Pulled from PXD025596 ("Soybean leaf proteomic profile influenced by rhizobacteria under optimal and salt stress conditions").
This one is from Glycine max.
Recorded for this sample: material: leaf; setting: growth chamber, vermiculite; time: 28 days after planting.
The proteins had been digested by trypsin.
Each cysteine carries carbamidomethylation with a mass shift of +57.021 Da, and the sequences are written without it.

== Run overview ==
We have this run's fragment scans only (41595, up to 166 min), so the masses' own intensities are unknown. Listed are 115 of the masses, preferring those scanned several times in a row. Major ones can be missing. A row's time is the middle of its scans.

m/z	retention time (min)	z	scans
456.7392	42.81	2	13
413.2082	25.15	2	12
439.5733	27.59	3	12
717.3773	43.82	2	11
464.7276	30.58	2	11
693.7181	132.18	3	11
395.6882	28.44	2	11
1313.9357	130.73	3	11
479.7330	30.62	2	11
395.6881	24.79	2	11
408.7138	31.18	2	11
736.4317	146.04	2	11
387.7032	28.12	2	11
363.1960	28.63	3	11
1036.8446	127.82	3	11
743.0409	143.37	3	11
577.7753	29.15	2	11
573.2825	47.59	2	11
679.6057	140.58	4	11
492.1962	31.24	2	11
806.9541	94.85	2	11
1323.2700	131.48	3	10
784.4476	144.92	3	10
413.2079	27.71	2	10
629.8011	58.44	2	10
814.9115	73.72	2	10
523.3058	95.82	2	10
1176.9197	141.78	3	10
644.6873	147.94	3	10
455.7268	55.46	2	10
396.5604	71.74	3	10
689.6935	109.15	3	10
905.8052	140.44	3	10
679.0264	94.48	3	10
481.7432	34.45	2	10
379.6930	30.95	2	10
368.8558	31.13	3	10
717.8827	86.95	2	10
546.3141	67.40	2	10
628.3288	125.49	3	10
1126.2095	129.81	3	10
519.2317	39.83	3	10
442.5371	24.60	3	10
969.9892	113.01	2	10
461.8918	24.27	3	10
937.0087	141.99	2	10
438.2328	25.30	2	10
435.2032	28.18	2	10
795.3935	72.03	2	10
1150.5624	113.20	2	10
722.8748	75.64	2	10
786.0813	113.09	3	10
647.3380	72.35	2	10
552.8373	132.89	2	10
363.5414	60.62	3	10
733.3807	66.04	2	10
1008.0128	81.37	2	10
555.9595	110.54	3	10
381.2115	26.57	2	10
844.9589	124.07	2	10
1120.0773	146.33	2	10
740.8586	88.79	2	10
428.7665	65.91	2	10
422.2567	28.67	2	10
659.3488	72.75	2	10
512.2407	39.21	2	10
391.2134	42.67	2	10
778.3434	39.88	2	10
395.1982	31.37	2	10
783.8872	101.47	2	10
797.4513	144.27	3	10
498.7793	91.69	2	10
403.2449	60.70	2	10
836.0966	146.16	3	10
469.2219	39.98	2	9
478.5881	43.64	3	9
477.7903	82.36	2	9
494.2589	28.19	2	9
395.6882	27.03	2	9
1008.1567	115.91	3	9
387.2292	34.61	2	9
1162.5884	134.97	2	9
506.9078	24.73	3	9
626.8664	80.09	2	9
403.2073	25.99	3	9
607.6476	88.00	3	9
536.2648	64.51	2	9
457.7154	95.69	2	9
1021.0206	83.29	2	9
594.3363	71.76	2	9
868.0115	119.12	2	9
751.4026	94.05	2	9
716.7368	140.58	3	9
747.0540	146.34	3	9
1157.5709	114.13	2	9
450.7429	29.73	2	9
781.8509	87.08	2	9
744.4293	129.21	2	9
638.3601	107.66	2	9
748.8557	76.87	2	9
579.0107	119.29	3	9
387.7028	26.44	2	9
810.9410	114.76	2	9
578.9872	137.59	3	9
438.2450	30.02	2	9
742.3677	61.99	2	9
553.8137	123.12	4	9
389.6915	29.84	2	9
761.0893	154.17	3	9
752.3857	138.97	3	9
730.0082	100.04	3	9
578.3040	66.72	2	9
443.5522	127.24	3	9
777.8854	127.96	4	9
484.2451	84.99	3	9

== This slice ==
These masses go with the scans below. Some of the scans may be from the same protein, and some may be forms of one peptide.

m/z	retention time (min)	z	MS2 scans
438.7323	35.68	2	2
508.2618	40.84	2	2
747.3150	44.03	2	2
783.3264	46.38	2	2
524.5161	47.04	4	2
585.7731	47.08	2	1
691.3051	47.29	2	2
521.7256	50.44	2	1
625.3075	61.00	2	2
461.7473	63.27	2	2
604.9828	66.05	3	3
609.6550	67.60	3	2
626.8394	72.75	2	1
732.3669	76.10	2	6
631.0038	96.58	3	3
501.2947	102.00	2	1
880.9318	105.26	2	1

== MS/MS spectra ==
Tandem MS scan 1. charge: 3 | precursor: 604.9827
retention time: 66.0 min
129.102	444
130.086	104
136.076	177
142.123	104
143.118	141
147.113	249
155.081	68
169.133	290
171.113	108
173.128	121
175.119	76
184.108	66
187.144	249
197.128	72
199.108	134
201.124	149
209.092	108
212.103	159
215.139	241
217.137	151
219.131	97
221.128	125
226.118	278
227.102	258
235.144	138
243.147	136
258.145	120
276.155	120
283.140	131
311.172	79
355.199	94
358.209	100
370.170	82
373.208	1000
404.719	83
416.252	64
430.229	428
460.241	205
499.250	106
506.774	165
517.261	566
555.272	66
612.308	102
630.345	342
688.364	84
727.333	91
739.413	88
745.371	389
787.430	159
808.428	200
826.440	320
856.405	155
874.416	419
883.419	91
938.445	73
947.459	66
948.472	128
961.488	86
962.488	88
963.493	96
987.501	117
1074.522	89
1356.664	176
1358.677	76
Peak labels: y1-H2O+ = 129.102; y1-NH3+ = 130.086; internal IG-CO = 143.118; y1+ = 147.113; internal IG = 171.113; internal SI-CO = 173.128; internal PN-CO = 184.108; a2+ = 187.144; b2-H2O+ = 197.128; internal PE-CO = 199.108; internal SI = 201.124; internal PE-H2O = 209.092; internal PN = 212.103; b2+ = 215.139; internal PE = 227.102; internal NK = 243.147; y2-H2O+ = 258.145; y2+ = 276.155; internal PNA = 283.140; b3-H2O+ = 311.172; y3-H2O+ = 355.199; internal PNAS = 370.170; y3+ = 373.208; b8-H2O++ = 404.719; y4+ = 460.241; y5-H2O+ = 499.250; y5+ = 517.261; y6+ = 630.345; b7+ = 739.413; y7+ = 745.371; b8-H2O+ = 808.428; b8+ = 826.440; y8-H2O+ = 856.405; y8+ = 874.416; y9+ = 987.501; y10+ = 1074.522; y13+ = 1356.664
Top candidate: LTNKPNASIEDIGSPEK
Confidence in the match: confident
Lower-ranked matches: -
Protein: PsbP C-terminal domain-containing protein (GLYMA_03G123100, I1JN14)

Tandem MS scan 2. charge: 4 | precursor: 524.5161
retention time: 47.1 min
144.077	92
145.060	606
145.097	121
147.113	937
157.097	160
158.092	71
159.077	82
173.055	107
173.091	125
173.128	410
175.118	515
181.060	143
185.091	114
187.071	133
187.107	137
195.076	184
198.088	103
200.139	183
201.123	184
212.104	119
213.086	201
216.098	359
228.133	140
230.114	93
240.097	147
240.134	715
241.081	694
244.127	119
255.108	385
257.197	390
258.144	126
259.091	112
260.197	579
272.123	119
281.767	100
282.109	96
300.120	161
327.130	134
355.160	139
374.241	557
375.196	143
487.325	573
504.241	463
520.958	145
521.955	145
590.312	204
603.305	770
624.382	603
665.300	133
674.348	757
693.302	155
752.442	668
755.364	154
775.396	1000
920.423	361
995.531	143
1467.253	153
Peak labels: b2+ = 145.060; y1+ = 147.113; b3-H2O+ = 255.108; y2+ = 260.197; internal PSD-H2O = 282.109; internal PSD = 300.120; y3+ = 374.241; y4+ = 487.325; y11++ = 590.312; y5+ = 624.382; y7+ = 752.442; y9+ = 995.531
Top candidate: GSQEEEKKPSDQGAHINLK
Confidence in the match: confident
Lower-ranked matches: -
Protein: Small ubiquitin-related modifier (LOC100792299, I1N263)

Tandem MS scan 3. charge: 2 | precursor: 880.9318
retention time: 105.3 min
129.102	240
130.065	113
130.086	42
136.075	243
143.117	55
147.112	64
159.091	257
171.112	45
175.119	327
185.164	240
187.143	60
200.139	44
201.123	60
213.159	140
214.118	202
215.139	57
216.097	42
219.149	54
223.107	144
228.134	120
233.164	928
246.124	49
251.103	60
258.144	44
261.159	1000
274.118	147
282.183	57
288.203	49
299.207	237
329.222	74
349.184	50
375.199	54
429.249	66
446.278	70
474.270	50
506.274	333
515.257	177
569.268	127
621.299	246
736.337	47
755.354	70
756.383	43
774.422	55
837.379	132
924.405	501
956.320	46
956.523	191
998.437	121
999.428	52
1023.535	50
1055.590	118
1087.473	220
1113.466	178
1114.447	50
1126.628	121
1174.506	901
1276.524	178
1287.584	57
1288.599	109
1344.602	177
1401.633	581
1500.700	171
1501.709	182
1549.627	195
Peak labels: imm. Y = 136.075; internal GI-CO = 143.117; internal GI = 171.112; y1+ = 175.119; internal IS = 201.123; internal VGG = 214.118; internal SY-CO = 223.107; internal GGI = 228.134; a2+ = 233.164; internal SY = 251.103; internal GIS = 258.144; b2+ = 261.159; y2+ = 288.203; a5+ = 446.278; b5+ = 474.270; y4+ = 506.274; y5+ = 621.299; y6+ = 736.337; y7+ = 837.379; y8+ = 924.405; y9+ = 1087.473; y10+ = 1174.506; y11+ = 1287.584; y12+ = 1344.602; y13+ = 1401.633; y14+ = 1500.700; y14+ isotope = 1501.709
Top candidate: LFVGGISYSTDDMSLR
Confidence in the match: confident
Lower-ranked matches: -
Protein: RRM domain-containing protein (LOC100818300, I1KWE5)

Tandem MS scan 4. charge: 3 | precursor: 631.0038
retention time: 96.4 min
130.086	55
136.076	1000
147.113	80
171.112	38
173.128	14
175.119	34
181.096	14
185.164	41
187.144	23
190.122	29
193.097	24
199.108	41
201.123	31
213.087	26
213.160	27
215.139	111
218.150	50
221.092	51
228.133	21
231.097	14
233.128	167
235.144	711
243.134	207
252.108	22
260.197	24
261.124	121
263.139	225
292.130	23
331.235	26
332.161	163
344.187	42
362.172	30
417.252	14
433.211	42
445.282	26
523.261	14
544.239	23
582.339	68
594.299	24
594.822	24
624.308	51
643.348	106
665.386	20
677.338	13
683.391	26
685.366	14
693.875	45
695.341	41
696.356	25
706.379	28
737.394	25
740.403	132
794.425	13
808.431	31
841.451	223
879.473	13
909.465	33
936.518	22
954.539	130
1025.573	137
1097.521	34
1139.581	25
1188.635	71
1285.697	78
Peak labels: y1-NH3+ = 130.086; imm. Y = 136.076; y1+ = 147.113; internal TP-CO = 171.112; internal TP-H2O = 181.096; internal VL-CO = 185.164; internal LT-CO = 187.144; internal TP = 199.108; y2-NH3+ = 201.123; internal ET-H2O = 213.087; internal VL = 213.160; internal LT = 215.139; y2+ = 218.150; internal NL = 228.133; internal ET = 231.097; internal PY-CO = 233.128; a2+ = 235.144; internal LE = 243.134; internal HN = 252.108; internal PY = 261.124; b2+ = 263.139; y3+ = 331.235; internal PYA = 332.161; internal TPY = 362.172; internal TPYA = 433.211; y4+ = 445.282; y5+ = 582.339; y11++ = 594.822; y12++ = 643.348; y6+ = 683.391; y13++ = 693.875; y7+ = 740.403; y8+ = 841.451; y9-H2O+ = 936.518; y9+ = 954.539; y10+ = 1025.573; y11+ = 1188.635; y12+ = 1285.697
Top candidate: YVLETPYALTGTHNLAK
Confidence in the match: confident
Lower-ranked matches: -
Protein: PsbP C-terminal domain-containing protein (GLYMA_03G123100, I1JN14)

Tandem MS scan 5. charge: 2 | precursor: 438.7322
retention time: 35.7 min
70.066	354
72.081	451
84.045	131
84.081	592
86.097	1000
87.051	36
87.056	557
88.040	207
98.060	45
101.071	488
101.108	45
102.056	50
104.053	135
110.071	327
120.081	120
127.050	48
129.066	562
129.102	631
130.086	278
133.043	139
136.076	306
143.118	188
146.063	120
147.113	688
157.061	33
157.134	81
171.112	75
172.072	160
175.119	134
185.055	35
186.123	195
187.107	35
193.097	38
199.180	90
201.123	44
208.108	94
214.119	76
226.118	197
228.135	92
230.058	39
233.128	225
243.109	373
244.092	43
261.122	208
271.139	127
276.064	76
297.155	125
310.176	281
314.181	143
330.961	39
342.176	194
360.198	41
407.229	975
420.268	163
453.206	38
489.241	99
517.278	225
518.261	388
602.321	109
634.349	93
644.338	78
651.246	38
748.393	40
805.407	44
Peak labels: imm. P = 70.066; imm. V = 72.081; imm. Q-NH3 = 84.045; imm. K-NH3 = 84.081; imm. N = 87.056; a2+ = 101.071; imm. K = 101.108; b2+ = 129.066; y1-H2O+ = 129.102; y1-NH3+ = 130.086; imm. Y = 136.076; y1+ = 147.113; internal GN = 172.072; internal NV-CO = 186.123; internal NV = 214.119; internal QP = 226.118; internal VQ = 228.135; internal PY-CO = 233.128; b3+ = 243.109; internal PY = 261.122; internal GNV = 271.139; y2+ = 310.176; a4+ = 314.181; b4+ = 342.176; y3+ = 407.229; b5-NH3+ = 453.206; y4-H2O+ = 517.278; y4-NH3+ = 518.261; y5+ = 634.349; y6+ = 748.393
Top candidate: AGNVQPYK
Confidence in the match: confident
Lower-ranked matches: -
Protein: PsbP C-terminal domain-containing protein (GLYMA_03G123100, I1JN14)

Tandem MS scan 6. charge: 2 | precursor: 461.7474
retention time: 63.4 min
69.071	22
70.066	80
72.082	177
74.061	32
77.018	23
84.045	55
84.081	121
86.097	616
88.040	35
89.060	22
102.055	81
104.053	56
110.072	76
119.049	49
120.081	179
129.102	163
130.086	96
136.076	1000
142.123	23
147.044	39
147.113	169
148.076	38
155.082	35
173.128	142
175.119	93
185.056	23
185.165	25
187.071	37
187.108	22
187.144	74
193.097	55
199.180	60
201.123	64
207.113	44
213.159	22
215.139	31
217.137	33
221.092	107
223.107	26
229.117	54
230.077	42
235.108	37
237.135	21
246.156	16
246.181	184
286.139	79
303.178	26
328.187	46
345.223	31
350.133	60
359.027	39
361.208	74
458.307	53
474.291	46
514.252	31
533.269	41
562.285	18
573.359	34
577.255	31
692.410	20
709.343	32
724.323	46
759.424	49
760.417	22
Peak labels: imm. V = 72.082; imm. E-H2O = 84.045; imm. K-NH3 = 84.081; imm. L/I = 86.097; imm. D = 88.040; imm. E = 102.055; y1-H2O+ = 129.102; y1-NH3+ = 130.086; imm. Y = 136.076; y1+ = 147.113; internal VI-CO = 185.165; internal GE = 187.071; a2+ = 193.097; internal EV-CO = 201.123; internal VI = 213.159; b2+ = 221.092; internal EV = 229.117; y2+ = 246.181; internal GEV = 286.139; internal VID = 328.187; b3+ = 350.133; y3+ = 361.208; y4+ = 474.291; b5+ = 562.285; y5+ = 573.359; y7+ = 759.424
Top candidate: YGEVIDVK
Confidence in the match: confident
Lower-ranked matches: -
Protein: RRM domain-containing protein (LOC100818300, I1KWE5)

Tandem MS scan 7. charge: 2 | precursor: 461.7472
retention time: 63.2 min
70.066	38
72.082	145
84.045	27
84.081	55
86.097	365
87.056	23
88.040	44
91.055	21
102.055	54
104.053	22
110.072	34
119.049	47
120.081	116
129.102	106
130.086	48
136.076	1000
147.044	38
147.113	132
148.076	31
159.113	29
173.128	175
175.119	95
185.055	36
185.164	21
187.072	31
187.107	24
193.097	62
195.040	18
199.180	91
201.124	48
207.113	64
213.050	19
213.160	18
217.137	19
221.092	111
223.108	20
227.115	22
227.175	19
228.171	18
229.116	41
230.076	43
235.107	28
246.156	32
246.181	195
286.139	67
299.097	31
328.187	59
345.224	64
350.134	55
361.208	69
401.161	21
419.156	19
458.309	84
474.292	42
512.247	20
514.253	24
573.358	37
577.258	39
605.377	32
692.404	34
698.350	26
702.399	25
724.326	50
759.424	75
The same precursor as scan 6 and at about the same time. Shared peaks include that scan's b2+, b3+, y1+, y2+, y3+, y4+, y5+ and y7+.
Peak labels: imm. V = 72.082; imm. E-H2O = 84.045; imm. K-NH3 = 84.081; imm. L/I = 86.097; imm. D = 88.040; imm. E = 102.055; y1-H2O+ = 129.102; y1-NH3+ = 130.086; imm. Y = 136.076; y1+ = 147.113; internal VI-CO = 185.164; internal GE = 187.072; a2+ = 193.097; internal EV-CO = 201.124; internal VI = 213.160; b2+ = 221.092; y2-H2O+ = 228.171; internal EV = 229.116; y2+ = 246.181; internal GEV = 286.139; internal VID = 328.187; b3+ = 350.134; y3+ = 361.208; y4+ = 474.292; y5+ = 573.358; y6+ = 702.399; y7+ = 759.424
Top candidate: YGEVIDVK
Confidence in the match: confident
Lower-ranked matches: -
Protein: RRM domain-containing protein (LOC100818300, I1KWE5)
Probably mixed in: DNSFIVAR (2+), giving y1+ = 175.119; b2+ = 230.076; y2+ = 246.156; y3+ = 345.224; y4+ = 458.309; b5+ = 577.258; y5+ = 605.377; y6+ = 692.404

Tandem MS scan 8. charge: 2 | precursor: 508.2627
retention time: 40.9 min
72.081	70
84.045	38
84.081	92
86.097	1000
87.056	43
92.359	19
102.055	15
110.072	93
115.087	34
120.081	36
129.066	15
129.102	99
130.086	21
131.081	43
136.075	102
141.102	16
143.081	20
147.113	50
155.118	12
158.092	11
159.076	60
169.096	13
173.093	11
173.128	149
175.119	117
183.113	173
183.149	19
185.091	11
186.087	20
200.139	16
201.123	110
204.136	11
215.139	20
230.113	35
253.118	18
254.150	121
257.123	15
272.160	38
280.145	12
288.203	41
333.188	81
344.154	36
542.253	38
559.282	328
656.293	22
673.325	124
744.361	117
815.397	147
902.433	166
Peak labels: imm. E-H2O = 84.045; imm. L/I = 86.097; imm. N = 87.056; imm. E = 102.055; internal AA-CO = 115.087; internal SA-CO = 131.081; internal AA = 143.081; y1-NH3+ = 158.092; internal SA = 159.076; a2+ = 173.128; y1+ = 175.119; b2-H2O+ = 183.113; internal AN = 186.087; b2+ = 201.123; internal SAA = 230.113; b3-H2O+ = 254.150; internal AAN = 257.123; b3+ = 272.160; y5++ = 280.145; y3+ = 333.188; internal SAAN = 344.154; y5-NH3+ = 542.253; y5+ = 559.282; y6-NH3+ = 656.293; y6+ = 673.325; y7+ = 744.361; y8+ = 815.397; y9+ = 902.433
Top candidate: ISAANPEGTR
Confidence in the match: confident
Lower-ranked matches: -
Protein: Ubiquitin-fold modifier-conjugating enzyme 1 (LOC100527748, C6T5A5)

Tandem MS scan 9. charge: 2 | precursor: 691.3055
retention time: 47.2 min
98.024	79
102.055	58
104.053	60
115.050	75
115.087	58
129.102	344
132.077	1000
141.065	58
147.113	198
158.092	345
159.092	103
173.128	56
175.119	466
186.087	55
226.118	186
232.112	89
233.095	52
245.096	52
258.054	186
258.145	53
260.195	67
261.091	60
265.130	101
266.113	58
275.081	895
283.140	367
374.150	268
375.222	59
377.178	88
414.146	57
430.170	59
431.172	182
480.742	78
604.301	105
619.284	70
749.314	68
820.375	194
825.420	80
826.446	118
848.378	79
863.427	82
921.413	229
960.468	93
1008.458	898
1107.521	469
Peak labels: imm. E = 102.055; y1-NH3+ = 158.092; y1+ = 175.119; b2-NH3+ = 258.054; b2+ = 275.081; b3+ = 374.150; y3+ = 377.178; y5+ = 604.301; y7+ = 820.375; y8+ = 921.413; y9+ = 1008.458; y10+ = 1107.521
Top candidate: NCVSTSENISDR
Confidence in the match: confident
Lower-ranked matches: -
Protein: Uncharacterized protein (C6T309)

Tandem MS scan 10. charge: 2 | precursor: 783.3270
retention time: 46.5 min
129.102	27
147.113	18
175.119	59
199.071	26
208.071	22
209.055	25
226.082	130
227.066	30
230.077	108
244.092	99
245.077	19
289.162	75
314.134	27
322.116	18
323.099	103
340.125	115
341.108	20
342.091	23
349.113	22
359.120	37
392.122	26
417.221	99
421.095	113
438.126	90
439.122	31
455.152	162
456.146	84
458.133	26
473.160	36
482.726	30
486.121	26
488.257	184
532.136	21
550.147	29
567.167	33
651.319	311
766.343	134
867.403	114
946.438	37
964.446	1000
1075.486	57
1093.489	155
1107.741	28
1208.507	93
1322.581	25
Peak labels: y1+ = 175.119; b2-H2O+ = 226.082; b2-NH3+ = 227.066; internal ND = 230.077; b2+ = 244.092; internal DE = 245.077; y2+ = 289.162; internal PTD = 314.134; b3-H2O+ = 340.125; b3-NH3+ = 341.108; internal NDE = 359.120; y3+ = 417.221; b4-H2O+ = 455.152; b4+ = 473.160; y8++ = 482.726; y4+ = 488.257; y5+ = 651.319; y6+ = 766.343; y8-H2O+ = 946.438; y8+ = 964.446; y9-H2O+ = 1075.486; y9+ = 1093.489; y10+ = 1208.507
Top candidate: ENNDEPTDYAQNR
Confidence in the match: confident
Lower-ranked matches: -
Protein: RRM domain-containing protein (LOC100818300, I1KWE5)

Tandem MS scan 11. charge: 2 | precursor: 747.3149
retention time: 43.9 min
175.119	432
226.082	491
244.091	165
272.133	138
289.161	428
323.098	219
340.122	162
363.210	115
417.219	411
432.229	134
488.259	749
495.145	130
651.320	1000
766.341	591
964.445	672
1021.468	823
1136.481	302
Peak labels: y1+ = 175.119; b2-H2O+ = 226.082; b2+ = 244.091; y2-NH3+ = 272.133; y2+ = 289.161; b3-H2O+ = 340.122; y3+ = 417.219; y4+ = 488.259; y5+ = 651.320; y6+ = 766.341; y8+ = 964.445; y9+ = 1021.468
Top candidate: ENNDGPTDYAQNR
Confidence in the match: confident
Lower-ranked matches: -
Protein: a variant or close relative of RRM domain-containing protein (LOC100818300, I1KWE5)

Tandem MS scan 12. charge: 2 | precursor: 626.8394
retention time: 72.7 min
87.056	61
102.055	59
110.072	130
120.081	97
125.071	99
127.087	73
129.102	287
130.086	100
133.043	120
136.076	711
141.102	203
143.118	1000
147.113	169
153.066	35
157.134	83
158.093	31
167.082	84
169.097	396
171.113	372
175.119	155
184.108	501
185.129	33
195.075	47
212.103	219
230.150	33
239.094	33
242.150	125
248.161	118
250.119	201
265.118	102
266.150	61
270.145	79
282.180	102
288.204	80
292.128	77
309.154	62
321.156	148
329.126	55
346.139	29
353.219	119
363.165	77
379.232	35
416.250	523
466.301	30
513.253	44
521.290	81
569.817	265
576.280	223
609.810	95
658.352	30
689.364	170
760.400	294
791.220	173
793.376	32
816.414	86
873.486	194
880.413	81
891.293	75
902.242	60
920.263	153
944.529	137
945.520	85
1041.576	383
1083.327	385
Peak labels: a1+ = 87.056; y1-H2O+ = 129.102; y1-NH3+ = 130.086; imm. C(cam) = 133.043; y1+ = 147.113; a2+ = 184.108; b2-NH3+ = 195.075; b2+ = 212.103; y2-H2O+ = 230.150; y2+ = 248.161; internal PPA = 266.150; internal PAT = 270.145; internal PAL = 282.180; b3-NH3+ = 292.128; b3+ = 309.154; internal CPA = 329.126; internal PALA = 353.219; b4-NH3+ = 363.165; internal PPAL = 379.232; y4+ = 416.250; internal PALAL = 466.301; y10++ = 521.290; y11++ = 569.817; y5+ = 576.280; y6+ = 689.364; y7+ = 760.400; y8+ = 873.486; y9+ = 944.529; y10+ = 1041.576
Top candidate: NPPALALCPATK
Confidence in the match: confident
Lower-ranked matches: -
Protein: Uncharacterized protein (C6T309)

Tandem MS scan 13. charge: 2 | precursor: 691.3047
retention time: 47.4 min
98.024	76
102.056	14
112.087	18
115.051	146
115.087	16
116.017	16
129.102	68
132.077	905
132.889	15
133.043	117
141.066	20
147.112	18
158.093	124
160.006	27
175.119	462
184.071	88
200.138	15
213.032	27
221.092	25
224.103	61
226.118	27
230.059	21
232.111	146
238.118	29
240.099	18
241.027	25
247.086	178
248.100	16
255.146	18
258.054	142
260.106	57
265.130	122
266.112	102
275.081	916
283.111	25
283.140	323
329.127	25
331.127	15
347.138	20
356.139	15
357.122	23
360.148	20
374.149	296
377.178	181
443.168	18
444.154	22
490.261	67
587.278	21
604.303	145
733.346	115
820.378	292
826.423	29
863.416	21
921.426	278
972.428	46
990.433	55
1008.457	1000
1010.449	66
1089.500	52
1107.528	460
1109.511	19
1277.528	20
The same precursor as scan 9 and at about the same time. The peaks in common include scan 9's b3+, y1+, y3+, y5+, y7+, y8+, y9+ and y10+.
Peak labels: imm. E = 102.056; imm. R-NH3 = 112.087; imm. C(cam) = 133.043; y1-NH3+ = 158.093; y1+ = 175.119; internal CV-CO = 232.111; a2+ = 247.086; b2-NH3+ = 258.054; internal CV = 260.106; b2+ = 275.081; internal CVS-H2O = 329.127; internal SEN = 331.127; internal CVS = 347.138; b3-H2O+ = 356.139; b3-NH3+ = 357.122; y3-NH3+ = 360.148; b3+ = 374.149; y3+ = 377.178; b4-H2O+ = 443.168; b4-NH3+ = 444.154; y4+ = 490.261; y5-NH3+ = 587.278; y5+ = 604.303; y6+ = 733.346; y7+ = 820.378; y8+ = 921.426; y9+ = 1008.457; y10+ = 1107.528
Top candidate: NCVSTSENISDR
Confidence in the match: confident
Lower-ranked matches: -
Protein: Uncharacterized protein (C6T309)

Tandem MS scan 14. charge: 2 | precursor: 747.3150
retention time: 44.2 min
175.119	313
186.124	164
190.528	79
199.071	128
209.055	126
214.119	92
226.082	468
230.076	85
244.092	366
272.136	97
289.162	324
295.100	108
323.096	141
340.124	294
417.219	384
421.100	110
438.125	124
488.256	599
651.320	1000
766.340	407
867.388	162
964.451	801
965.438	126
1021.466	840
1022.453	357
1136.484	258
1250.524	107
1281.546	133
The same precursor as scan 11 and at about the same time. Recurring here: scan 11's y1+, y2+, y3+, y4+, y5+, y6+, y8+ and y9+.
Peak labels: y1+ = 175.119; b2-H2O+ = 226.082; internal ND = 230.076; b2+ = 244.092; y2-NH3+ = 272.136; y2+ = 289.162; b3-H2O+ = 340.124; y3+ = 417.219; y4+ = 488.256; y5+ = 651.320; y6+ = 766.340; y7+ = 867.388; y8+ = 964.451; y9+ = 1021.466; y10+ = 1136.484; y11+ = 1250.524
Top candidate: ENNDGPTDYAQNR
Confidence in the match: confident
Lower-ranked matches: -
Protein: a variant or close relative of RRM domain-containing protein (LOC100818300, I1KWE5)

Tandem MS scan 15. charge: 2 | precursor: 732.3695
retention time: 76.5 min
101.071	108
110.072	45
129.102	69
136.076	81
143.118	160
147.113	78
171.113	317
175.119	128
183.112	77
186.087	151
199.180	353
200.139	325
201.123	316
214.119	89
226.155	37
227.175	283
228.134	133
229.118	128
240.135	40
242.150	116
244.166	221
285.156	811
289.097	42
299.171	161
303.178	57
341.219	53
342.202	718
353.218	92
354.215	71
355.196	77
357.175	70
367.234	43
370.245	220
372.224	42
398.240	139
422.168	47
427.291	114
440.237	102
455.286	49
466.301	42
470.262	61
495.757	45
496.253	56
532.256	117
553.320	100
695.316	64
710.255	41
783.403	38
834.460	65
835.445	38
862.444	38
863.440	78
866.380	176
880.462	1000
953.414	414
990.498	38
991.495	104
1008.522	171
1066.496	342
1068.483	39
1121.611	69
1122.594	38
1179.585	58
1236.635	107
Peak labels: imm. Q = 101.071; y1-H2O+ = 129.102; imm. Y = 136.076; a2+ = 143.118; y1+ = 147.113; b2+ = 171.113; y2-H2O+ = 226.155; y2+ = 244.166; b3+ = 285.156; internal ANI = 299.171; internal NIL = 341.219; y3-H2O+ = 354.215; y3-NH3+ = 355.196; a4+ = 370.245; y3+ = 372.224; b4+ = 398.240; internal SGNY = 422.168; y4+ = 532.256; y5+ = 695.316; y7+ = 866.380; y8+ = 953.414; y9+ = 1066.496; y10+ = 1179.585
Top candidate: VANILSGNYCQPK
Confidence in the match: confident
Lower-ranked matches: -
Protein: PsbP C-terminal domain-containing protein (GLYMA_03G123100, I1JN14)
Probably mixed in: ILDIQPTEIHQR (2+), giving y1+ = 175.119; b2+ = 227.175; y2+ = 303.178; b3+ = 342.202; y3+ = 440.237; b4+ = 455.286; y4+ = 553.320; y7+ = 880.462; y8+ = 1008.522; y9+ = 1121.611; y10+ = 1236.635

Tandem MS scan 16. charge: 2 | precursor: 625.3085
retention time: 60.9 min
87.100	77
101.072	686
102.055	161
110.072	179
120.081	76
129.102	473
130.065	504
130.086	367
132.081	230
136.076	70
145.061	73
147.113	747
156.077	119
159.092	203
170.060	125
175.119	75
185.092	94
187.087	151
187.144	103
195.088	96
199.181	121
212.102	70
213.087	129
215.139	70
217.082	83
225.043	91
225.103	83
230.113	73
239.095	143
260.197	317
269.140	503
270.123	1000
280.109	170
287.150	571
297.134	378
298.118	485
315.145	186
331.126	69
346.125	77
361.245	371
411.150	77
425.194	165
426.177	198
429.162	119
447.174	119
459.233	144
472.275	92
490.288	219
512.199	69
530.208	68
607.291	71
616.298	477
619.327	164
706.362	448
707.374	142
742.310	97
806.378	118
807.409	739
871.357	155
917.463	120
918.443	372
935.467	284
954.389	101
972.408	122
Peak labels: a1+ = 101.072; imm. E = 102.055; y1-H2O+ = 129.102; y1-NH3+ = 130.086; y1+ = 147.113; imm. W = 159.092; internal TL-CO = 187.144; internal QT-H2O = 212.102; internal TL = 215.139; internal SE = 217.082; internal QT = 230.113; y2+ = 260.197; a2+ = 287.150; b2-H2O+ = 297.134; b2-NH3+ = 298.118; b2+ = 315.145; internal SEE = 346.125; y3+ = 361.245; b3-H2O+ = 425.194; b3-NH3+ = 426.177; internal TSEE = 447.174; y8-H2O++ = 459.233; y4-H2O+ = 472.275; y4+ = 490.288; precursor-H2O++ = 616.298; y5+ = 619.327; y6+ = 706.362; b6-H2O+ = 742.310; y7+ = 807.409; b7-H2O+ = 871.357; y8-H2O+ = 917.463; y8-NH3+ = 918.443; y8+ = 935.467; b8-H2O+ = 972.408
Top candidate: QWQTSEETLK
Confidence in the match: confident
Lower-ranked matches: -
Protein: PsbP C-terminal domain-containing protein (GLYMA_03G123100, I1JN14)

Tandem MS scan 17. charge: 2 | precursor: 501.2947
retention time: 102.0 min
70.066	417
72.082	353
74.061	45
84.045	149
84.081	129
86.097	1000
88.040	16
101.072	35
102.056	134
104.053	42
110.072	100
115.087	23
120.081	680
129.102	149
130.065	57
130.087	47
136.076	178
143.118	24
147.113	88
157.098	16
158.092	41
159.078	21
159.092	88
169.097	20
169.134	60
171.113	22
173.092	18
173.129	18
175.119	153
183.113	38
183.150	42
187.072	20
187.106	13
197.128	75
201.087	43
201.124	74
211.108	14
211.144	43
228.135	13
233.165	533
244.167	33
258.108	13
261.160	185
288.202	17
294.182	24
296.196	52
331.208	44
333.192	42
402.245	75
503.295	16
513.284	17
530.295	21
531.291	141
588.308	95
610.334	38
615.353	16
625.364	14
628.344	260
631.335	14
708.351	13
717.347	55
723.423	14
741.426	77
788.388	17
Peak labels: imm. P = 70.066; imm. T = 74.061; imm. K-NH3 = 84.081; imm. L/I = 86.097; imm. F = 120.081; y1-H2O+ = 129.102; y1-NH3+ = 130.087; y1+ = 147.113; imm. W = 159.092; internal LP-CO = 183.150; internal LP = 211.144; a2+ = 233.165; b2+ = 261.160; y2+ = 333.192; y4-H2O+ = 513.284; y4+ = 531.291; y5-H2O+ = 610.334; y5+ = 628.344; y6-H2O+ = 723.423; y6+ = 741.426
Top candidate: FILPPTWK
Confidence in the match: confident
Lower-ranked matches: -
Protein: PsbP C-terminal domain-containing protein (GLYMA_03G123100, I1JN14)

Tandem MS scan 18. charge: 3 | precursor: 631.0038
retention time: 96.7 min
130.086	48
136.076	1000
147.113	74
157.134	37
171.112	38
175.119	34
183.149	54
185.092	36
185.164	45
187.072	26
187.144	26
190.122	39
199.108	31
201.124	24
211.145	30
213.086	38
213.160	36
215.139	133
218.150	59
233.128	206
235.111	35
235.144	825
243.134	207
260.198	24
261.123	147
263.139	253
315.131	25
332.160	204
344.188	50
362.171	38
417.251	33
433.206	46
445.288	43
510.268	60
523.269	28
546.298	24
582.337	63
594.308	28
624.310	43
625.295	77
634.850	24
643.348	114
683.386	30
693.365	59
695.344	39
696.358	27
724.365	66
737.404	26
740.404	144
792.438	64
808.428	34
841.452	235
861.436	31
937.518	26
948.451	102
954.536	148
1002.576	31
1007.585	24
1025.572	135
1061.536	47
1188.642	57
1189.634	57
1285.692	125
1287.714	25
The same precursor as scan 4 and at about the same time. Shared peaks include scan 4's y6+, y7+, y8+, y9+, y10+, y11+, y12+ and y12++.
Peak labels: y1-NH3+ = 130.086; imm. Y = 136.076; y1+ = 147.113; internal TP-CO = 171.112; internal VL-CO = 185.164; internal LT-CO = 187.144; internal TP = 199.108; y2-NH3+ = 201.124; internal VL = 213.160; internal LT = 215.139; y2+ = 218.150; internal PY-CO = 233.128; a2+ = 235.144; internal LE = 243.134; internal PY = 261.123; b2+ = 263.139; internal PYA = 332.160; internal TPY = 362.171; internal TPYA = 433.206; y5+ = 582.337; y12++ = 643.348; y6+ = 683.386; y7+ = 740.404; y8+ = 841.452; y9-NH3+ = 937.518; y9+ = 954.536; y10+ = 1025.572; y11+ = 1188.642; y12+ = 1285.692
Top candidate: YVLETPYALTGTHNLAK
Confidence in the match: confident
Lower-ranked matches: -
Protein: PsbP C-terminal domain-containing protein (GLYMA_03G123100, I1JN14)

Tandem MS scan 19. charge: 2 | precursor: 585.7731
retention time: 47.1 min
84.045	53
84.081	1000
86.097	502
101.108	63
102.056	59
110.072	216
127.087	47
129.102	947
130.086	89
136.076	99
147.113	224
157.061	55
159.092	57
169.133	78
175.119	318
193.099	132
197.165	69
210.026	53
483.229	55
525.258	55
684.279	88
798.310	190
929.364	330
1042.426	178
Peak labels: imm. K-NH3 = 84.081; imm. L/I = 86.097; a1+ = 101.108; imm. Y = 136.076; y1+ = 175.119; y5+ = 684.279; y6+ = 798.310; y7+ = 929.364; y8+ = 1042.426
Top candidate: KLMNAYCDR
Confidence in the match: confident
Lower-ranked matches: -
Protein: Small ubiquitin-related modifier (LOC100792299, I1N263)

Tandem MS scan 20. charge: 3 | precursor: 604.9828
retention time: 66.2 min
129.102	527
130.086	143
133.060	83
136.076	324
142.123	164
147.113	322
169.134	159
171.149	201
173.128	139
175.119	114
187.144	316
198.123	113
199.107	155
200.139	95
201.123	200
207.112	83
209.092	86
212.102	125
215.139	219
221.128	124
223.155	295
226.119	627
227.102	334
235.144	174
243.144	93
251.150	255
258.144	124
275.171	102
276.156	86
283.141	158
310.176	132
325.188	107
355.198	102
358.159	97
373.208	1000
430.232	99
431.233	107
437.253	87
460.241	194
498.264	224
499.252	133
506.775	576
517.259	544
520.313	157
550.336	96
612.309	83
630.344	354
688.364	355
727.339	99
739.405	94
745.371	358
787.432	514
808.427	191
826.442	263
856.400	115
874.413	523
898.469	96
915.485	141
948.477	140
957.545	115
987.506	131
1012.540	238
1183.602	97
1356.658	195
The same precursor as scan 1 and at about the same time. Recurring here: scan 1's y3+, y4+, y5+, y6+, y7+, y8+, y9+ and y13+.
Peak labels: y1-H2O+ = 129.102; y1-NH3+ = 130.086; y1+ = 147.113; internal SI-CO = 173.128; a2+ = 187.144; internal PE-CO = 199.107; internal SI = 201.123; internal PE-H2O = 209.092; internal PN = 212.102; b2+ = 215.139; internal PE = 227.102; internal NK = 243.144; y2-H2O+ = 258.144; y2+ = 276.156; internal PNA = 283.141; y3-H2O+ = 355.198; internal IED = 358.159; y3+ = 373.208; y4+ = 460.241; y5-H2O+ = 499.252; y5+ = 517.259; y6+ = 630.344; b7+ = 739.405; y7+ = 745.371; b8-H2O+ = 808.427; b8+ = 826.442; y8-H2O+ = 856.400; y8+ = 874.413; y9+ = 987.506; b11+ = 1183.602; y13+ = 1356.658
Top candidate: LTNKPNASIEDIGSPEK
Confidence in the match: confident
Lower-ranked matches: -
Protein: PsbP C-terminal domain-containing protein (GLYMA_03G123100, I1JN14)

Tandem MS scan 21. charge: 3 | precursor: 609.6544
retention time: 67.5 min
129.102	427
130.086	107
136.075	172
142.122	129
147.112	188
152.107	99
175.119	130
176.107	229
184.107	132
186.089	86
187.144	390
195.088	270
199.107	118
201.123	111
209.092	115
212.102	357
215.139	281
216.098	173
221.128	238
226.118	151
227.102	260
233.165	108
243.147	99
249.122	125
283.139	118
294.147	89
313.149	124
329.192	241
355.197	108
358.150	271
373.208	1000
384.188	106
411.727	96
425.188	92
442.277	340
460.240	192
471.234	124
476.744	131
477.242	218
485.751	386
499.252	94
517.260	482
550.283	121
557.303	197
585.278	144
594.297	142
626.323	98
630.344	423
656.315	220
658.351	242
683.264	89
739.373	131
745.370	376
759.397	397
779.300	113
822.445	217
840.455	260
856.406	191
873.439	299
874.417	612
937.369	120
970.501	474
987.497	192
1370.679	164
Peak labels: y1-H2O+ = 129.102; y1-NH3+ = 130.086; y1+ = 147.112; a2+ = 187.144; b2+ = 215.139; internal PNA = 283.139; y3-H2O+ = 355.197; y3+ = 373.208; internal PNAT = 384.188; b8-H2O++ = 411.727; y4+ = 460.240; y5-H2O+ = 499.252; y5+ = 517.260; y6+ = 630.344; y7+ = 745.370; b8-H2O+ = 822.445; b8+ = 840.455; y8-H2O+ = 856.406; y8+ = 874.417; y9+ = 987.497; y13+ = 1370.679
Top candidate: LTNKPNATIEDIGSPEK
Confidence in the match: confident
Lower-ranked matches: -
Protein: a variant or close relative of PsbP C-terminal domain-containing protein (GLYMA_03G123100, I1JN14)
Probably mixed in: GHYLNATAGTCEEMM(+15.99)K (3+), giving b2+ = 195.088; y2+ = 294.147; b3+ = 358.150; y3+ = 425.188; b4+ = 471.234; b5+ = 585.278; b6+ = 656.315

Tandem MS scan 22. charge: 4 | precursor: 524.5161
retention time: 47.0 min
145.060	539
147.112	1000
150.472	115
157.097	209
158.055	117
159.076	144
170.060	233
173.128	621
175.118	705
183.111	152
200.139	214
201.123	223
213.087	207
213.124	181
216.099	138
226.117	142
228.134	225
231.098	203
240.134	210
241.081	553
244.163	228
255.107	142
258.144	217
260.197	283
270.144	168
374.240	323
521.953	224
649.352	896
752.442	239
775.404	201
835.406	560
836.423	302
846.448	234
Same precursor as scan 2 and at about the same time. The peaks in common include that scan's b2+, y1+, y2+, y3+ and y7+.
Peak labels: b2+ = 145.060; y1+ = 147.112; y4++ = 244.163; b3-H2O+ = 255.107; y2+ = 260.197; y3+ = 374.240; y7+ = 752.442
Top candidate: GSQEEEKKPSDQGAHINLK
Confidence in the match: fairly confident
Lower-ranked matches: -
Protein: Small ubiquitin-related modifier (LOC100792299, I1N263)

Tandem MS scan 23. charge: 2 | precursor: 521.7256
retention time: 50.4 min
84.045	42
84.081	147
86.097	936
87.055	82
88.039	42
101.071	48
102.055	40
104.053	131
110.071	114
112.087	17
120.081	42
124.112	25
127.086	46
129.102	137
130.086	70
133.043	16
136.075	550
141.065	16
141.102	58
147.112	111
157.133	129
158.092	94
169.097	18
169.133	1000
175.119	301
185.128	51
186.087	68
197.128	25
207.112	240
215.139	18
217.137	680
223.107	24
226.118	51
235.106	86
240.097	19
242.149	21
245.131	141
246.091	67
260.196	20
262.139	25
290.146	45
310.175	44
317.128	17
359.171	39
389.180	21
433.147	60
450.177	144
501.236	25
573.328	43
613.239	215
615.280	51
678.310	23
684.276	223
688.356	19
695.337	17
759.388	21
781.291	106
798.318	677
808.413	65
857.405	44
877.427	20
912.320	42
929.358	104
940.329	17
Against scan 19, the neutral mass is about 128.10 Da lighter. Recurring here: that scan's y1+, y5+, y6+ and y7+.
Peak labels: imm. L/I = 86.097; imm. N = 87.055; imm. D = 88.039; imm. M = 104.053; imm. R-NH3 = 112.087; imm. C(cam) = 133.043; imm. Y = 136.075; y1-NH3+ = 158.092; y1+ = 175.119; internal NA = 186.087; internal AY-CO = 207.112; a2+ = 217.137; internal AY = 235.106; b2+ = 245.131; internal MN = 246.091; y2+ = 290.146; internal MNA = 317.128; b3+ = 359.171; y3-NH3+ = 433.147; y3+ = 450.177; y4+ = 613.239; y5+ = 684.276; y6-NH3+ = 781.291; y6+ = 798.318; y7+ = 929.358
Top candidate: LMNAYCDR
Confidence in the match: confident
Lower-ranked matches: -
Protein: Small ubiquitin-related modifier (LOC100792299, I1N263)

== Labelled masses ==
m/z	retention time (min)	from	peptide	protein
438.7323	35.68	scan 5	AGNVQPYK	PsbP C-terminal domain-containing protein (I1JN14)
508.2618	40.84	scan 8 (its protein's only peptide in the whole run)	ISAANPEGTR	Ubiquitin-fold modifier-conjugating enzyme 1 (C6T5A5) (rests on one peptide)
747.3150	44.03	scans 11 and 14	ENNDGPTDYAQNR	a variant or close relative of RRM domain-containing protein (I1KWE5)
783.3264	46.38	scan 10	ENNDEPTDYAQNR	RRM domain-containing protein (I1KWE5)
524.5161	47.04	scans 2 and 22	GSQEEEKKPSDQGAHINLK	Small ubiquitin-related modifier (I1N263)
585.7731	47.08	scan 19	KLMNAYCDR	Small ubiquitin-related modifier (I1N263)
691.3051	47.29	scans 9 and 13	NCVSTSENISDR	Uncharacterized protein (C6T309)
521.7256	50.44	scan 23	LMNAYCDR	Small ubiquitin-related modifier (I1N263)
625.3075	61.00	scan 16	QWQTSEETLK	PsbP C-terminal domain-containing protein (I1JN14)
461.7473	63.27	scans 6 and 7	YGEVIDVK	RRM domain-containing protein (I1KWE5)
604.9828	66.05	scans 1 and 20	LTNKPNASIEDIGSPEK	PsbP C-terminal domain-containing protein (I1JN14)
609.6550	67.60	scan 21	LTNKPNATIEDIGSPEK	a variant or close relative of PsbP C-terminal domain-containing protein (I1JN14)
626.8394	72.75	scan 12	NPPALALCPATK	Uncharacterized protein (C6T309)
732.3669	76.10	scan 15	VANILSGNYCQPK	PsbP C-terminal domain-containing protein (I1JN14)
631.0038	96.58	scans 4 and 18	YVLETPYALTGTHNLAK	PsbP C-terminal domain-containing protein (I1JN14)
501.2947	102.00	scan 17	FILPPTWK	PsbP C-terminal domain-containing protein (I1JN14)
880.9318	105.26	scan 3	LFVGGISYSTDDMSLR	RRM domain-containing protein (I1KWE5)

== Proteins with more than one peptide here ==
- Scans 1, 4, 5, 15, 16, 17, 18, 20 and 21: 7 peptides of PsbP C-terminal domain-containing protein (GLYMA_03G123100, I1JN14) or of its close relatives.
- Scans 2, 19, 22 and 23: 3 peptides of Small ubiquitin-related modifier (LOC100792299, I1N263). These scans cover residues 8-26 and 47-55 of its 114 residues.
- Scans 3, 6, 7, 10, 11 and 14: 4 peptides of RRM domain-containing protein (LOC100818300, I1KWE5) or of its close relatives.
- Scans 9, 12 and 13: 2 peptides of Uncharacterized protein (C6T309). These scans cover residues 97-120 of its 241 residues.